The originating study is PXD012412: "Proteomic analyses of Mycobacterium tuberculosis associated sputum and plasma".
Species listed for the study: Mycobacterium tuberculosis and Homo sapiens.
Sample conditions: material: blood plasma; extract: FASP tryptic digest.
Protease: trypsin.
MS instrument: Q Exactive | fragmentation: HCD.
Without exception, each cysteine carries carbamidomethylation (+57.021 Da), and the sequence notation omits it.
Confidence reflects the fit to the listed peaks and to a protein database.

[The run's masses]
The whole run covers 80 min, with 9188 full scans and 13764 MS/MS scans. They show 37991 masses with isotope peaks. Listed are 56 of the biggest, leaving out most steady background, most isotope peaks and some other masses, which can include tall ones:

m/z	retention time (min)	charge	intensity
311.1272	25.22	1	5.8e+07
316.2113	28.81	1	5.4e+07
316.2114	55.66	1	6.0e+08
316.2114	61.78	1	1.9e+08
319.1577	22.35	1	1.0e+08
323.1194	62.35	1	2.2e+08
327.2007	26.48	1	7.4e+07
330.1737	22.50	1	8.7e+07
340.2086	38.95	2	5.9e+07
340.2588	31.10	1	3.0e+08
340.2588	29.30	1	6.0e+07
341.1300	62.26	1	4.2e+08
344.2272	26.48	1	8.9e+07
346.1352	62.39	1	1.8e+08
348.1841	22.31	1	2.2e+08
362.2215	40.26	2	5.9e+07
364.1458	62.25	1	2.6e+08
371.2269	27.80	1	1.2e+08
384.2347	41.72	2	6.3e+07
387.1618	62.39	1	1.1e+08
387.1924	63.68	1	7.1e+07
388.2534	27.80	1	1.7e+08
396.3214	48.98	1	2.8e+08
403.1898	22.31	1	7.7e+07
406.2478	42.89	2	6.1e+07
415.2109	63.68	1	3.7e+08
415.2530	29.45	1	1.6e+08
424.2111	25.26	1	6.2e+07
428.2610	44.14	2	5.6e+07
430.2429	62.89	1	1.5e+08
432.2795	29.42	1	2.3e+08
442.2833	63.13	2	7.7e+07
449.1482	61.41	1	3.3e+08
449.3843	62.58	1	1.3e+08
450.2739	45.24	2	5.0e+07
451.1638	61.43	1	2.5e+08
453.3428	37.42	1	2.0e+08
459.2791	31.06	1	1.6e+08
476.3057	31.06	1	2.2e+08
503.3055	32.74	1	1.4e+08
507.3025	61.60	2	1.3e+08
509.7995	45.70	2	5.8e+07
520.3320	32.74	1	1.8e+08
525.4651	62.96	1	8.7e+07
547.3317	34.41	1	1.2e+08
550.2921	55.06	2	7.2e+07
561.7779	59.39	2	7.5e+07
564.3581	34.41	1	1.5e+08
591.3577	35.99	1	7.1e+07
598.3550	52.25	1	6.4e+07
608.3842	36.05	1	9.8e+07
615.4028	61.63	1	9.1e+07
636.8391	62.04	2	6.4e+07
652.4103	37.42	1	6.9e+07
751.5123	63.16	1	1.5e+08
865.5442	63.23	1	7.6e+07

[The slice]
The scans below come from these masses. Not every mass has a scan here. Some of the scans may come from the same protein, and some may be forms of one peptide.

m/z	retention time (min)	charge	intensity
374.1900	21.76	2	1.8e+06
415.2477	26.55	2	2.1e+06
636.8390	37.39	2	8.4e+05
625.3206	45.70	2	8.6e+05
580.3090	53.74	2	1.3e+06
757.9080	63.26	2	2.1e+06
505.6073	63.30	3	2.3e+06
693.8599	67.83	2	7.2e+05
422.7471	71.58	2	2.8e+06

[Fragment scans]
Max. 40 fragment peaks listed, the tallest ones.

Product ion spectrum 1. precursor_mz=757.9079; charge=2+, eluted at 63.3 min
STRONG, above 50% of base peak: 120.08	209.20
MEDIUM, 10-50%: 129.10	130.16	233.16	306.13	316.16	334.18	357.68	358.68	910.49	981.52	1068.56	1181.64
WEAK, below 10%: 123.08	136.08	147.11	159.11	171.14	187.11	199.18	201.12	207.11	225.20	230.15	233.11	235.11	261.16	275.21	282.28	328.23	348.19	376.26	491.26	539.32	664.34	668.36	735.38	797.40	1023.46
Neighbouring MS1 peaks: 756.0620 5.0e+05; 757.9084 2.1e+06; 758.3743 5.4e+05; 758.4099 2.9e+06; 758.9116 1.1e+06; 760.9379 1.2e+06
Top candidate: VSFLSALEEYTKK
ID confidence: 99%
From: Apolipoprotein A-I (APOA1, P02647)
What each peak is:
120.08 → imm F
129.10 → y1-H2O
136.08 → imm Y
147.11 → y1
159.11 → a2
187.11 → b2
201.12 → internal LS
207.11 → internal SF-CO
230.15 → internal TK
233.16 → internal FL-CO
235.11 → internal SF
261.16 → internal FL
275.21 → y2
316.16 → b3-H2O
334.18 → b3
348.19 → internal SFL
376.26 → y3
491.26 → y8^2
539.32 → y4
668.36 → y5
797.40 → y6
910.49 → y7
981.52 → y8
1068.56 → y9
1181.64 → y10

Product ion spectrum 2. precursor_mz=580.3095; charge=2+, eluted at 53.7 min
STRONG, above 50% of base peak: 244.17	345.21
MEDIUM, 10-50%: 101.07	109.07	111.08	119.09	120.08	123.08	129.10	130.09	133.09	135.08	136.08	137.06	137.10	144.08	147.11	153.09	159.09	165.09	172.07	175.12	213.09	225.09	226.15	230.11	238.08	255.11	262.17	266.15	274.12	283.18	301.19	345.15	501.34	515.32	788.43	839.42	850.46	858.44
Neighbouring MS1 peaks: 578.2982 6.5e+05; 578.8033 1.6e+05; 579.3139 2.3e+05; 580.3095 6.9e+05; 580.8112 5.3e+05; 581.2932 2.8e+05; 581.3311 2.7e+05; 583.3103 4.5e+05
Top candidate: (carb)-QTVSWAVTPK
ID confidence: 85%
Lower-ranked matches: other - 15%
From: Alpha-2-macroglobulin (A2M, P01023)
What each peak is:
101.07 → imm Q
129.10 → y1-H2O
130.09 → y1-NH3
144.08 → a1
147.11 → y1
159.09 → imm W
172.07 → b1
226.15 → y2-H2O
244.17 → y2
255.11 → b2-H2O
345.15 → internal SWA
345.21 → y3
515.32 → y5
788.43 → y7

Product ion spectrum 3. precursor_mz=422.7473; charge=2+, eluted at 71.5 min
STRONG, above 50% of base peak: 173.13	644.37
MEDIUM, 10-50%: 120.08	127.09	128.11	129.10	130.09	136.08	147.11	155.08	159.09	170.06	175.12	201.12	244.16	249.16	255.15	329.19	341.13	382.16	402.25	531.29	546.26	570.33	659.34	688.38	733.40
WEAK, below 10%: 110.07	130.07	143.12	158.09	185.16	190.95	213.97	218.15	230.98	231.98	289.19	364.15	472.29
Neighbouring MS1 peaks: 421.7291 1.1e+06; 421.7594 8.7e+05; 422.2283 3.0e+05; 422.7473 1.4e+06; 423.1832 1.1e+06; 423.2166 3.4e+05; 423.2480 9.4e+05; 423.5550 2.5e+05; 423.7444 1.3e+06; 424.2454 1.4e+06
Top candidate: TVLENLR
ID confidence: 40%
Lower-ranked matches: SLLEVQR - 25%; other - 35%
The evidence is split between these peptides.
From: Sialic acid-binding Ig-like lectin 16 (SIGLEC16, A6NMB1), if the peptide is right
What each peak is (top candidate):
158.09 → y1-NH3
173.13 → a2
175.12 → y1
201.12 → b2
402.25 → y3
531.29 → y4
644.37 → y5

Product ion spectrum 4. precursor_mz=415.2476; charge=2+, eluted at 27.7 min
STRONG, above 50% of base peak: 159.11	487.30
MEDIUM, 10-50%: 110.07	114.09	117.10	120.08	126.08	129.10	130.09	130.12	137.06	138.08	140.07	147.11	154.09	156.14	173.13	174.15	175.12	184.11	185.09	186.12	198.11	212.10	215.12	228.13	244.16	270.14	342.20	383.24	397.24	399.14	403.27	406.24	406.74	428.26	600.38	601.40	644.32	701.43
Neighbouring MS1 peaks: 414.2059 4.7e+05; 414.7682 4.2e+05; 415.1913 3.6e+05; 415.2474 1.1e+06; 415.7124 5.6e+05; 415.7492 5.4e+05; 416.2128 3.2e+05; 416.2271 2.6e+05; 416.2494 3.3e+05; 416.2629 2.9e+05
Top candidate: QTISRPK
ID confidence: 99%
From: Immunoglobulin heavy constant mu (IGHM, P01871) (or a close relative)
What each peak is:
129.10 → y1-H2O
130.09 → y1-NH3
147.11 → y1
212.10 → b2-H2O
244.16 → y2
342.20 → b6^2
383.24 → y3-NH3
406.24 → precursor-H2O^2
406.74 → precursor-NH3^2
487.30 → y4
600.38 → y5
701.43 → y6

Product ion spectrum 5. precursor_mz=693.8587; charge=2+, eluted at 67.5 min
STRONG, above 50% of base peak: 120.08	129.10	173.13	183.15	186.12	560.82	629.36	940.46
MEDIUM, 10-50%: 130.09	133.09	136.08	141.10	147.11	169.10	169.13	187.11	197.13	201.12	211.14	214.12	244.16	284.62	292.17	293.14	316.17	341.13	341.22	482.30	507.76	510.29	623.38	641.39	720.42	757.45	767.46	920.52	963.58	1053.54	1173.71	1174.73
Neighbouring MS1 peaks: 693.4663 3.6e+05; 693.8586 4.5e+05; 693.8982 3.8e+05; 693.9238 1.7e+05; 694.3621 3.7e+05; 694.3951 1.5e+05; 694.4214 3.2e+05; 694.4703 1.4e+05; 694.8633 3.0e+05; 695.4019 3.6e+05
Against scan 1, the neutral mass is about 128.10 Da lighter. Recurring here: that scan's b2 and y1. Moved by the same mass: scan 1's y9 to 940.46 (y8 here), y10 to 1053.54 (y9 here).
Top candidate: VSFLSALEEYTK
ID confidence: 90%
From: Apolipoprotein A-I (APOA1, P02647)
What each peak is:
120.08 → imm F
129.10 → y1-H2O
130.09 → y1-NH3
136.08 → imm Y
147.11 → y1
169.10 → b2-H2O
187.11 → b2
316.17 → b3-H2O
940.46 → y8
1053.54 → y9

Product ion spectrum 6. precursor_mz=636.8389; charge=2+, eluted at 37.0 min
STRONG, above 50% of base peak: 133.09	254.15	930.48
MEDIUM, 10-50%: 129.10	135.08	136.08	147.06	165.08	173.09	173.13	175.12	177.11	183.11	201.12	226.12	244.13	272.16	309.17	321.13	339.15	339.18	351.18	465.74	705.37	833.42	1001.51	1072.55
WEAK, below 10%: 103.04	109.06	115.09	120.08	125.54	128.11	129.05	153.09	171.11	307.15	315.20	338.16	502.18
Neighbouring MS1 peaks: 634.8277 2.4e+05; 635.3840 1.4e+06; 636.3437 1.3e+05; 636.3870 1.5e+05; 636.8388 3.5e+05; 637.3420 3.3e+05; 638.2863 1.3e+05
Top candidate: VTAAPQSVCALR
ID confidence: 99%
From: Alpha-2-macroglobulin (A2M, P01023)
What each peak is:
173.09 → internal TA
173.13 → a2
175.12 → y1
183.11 → b2-H2O
201.12 → b2
226.12 → internal PQ
244.13 → internal TAA
254.15 → b3-H2O
272.16 → b3
465.74 → y8^2
705.37 → y6
833.42 → y7
930.48 → y8
1001.51 → y9
1072.55 → y10

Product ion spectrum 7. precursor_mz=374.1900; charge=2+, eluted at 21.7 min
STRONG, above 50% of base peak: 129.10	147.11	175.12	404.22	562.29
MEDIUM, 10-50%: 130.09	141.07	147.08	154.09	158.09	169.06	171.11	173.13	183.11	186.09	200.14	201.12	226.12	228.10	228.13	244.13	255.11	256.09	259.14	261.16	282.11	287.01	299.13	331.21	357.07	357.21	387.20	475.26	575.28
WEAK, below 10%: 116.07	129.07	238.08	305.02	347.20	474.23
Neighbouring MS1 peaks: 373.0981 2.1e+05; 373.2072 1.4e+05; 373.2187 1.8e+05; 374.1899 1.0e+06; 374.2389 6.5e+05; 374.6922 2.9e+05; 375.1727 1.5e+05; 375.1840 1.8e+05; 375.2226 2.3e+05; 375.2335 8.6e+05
Top candidate: ANSAGATR
ID confidence: 99%
From: Gelsolin (GSN, P06396)
What each peak is:
129.07 → internal AG
158.09 → a2
169.06 → b2-NH3
175.12 → y1
186.09 → b2
255.11 → b3-H2O
256.09 → b3-NH3
259.14 → y2-NH3
347.20 → y3
387.20 → y4-NH3
404.22 → y4
475.26 → y5
562.29 → y6

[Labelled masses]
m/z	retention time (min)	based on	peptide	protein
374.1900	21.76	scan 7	ANSAGATR	GSN
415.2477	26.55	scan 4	QTISRPK	IGHM (or a close relative)
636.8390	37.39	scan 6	VTAAPQSVCALR	A2M
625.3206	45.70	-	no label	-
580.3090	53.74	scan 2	(carb)-QTVSWAVTPK	A2M
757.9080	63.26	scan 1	VSFLSALEEYTKK	APOA1
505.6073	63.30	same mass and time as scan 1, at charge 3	VSFLSALEEYTKK	APOA1
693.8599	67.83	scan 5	VSFLSALEEYTK	APOA1
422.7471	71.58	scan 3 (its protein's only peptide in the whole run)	TVLENLR (only a guess)	SIGLEC16, if the peptide is right (rests on one peptide)

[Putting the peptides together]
- Scans 1 and 5: 2 peptides of Apolipoprotein A-I (APOA1, P02647). These scans cover residues 251-263 of its 267 residues.
- Scans 2 and 6: 2 peptides of Alpha-2-macroglobulin (A2M, P01023). These scans cover residues 587-598 and 854-863 of its 1474 residues.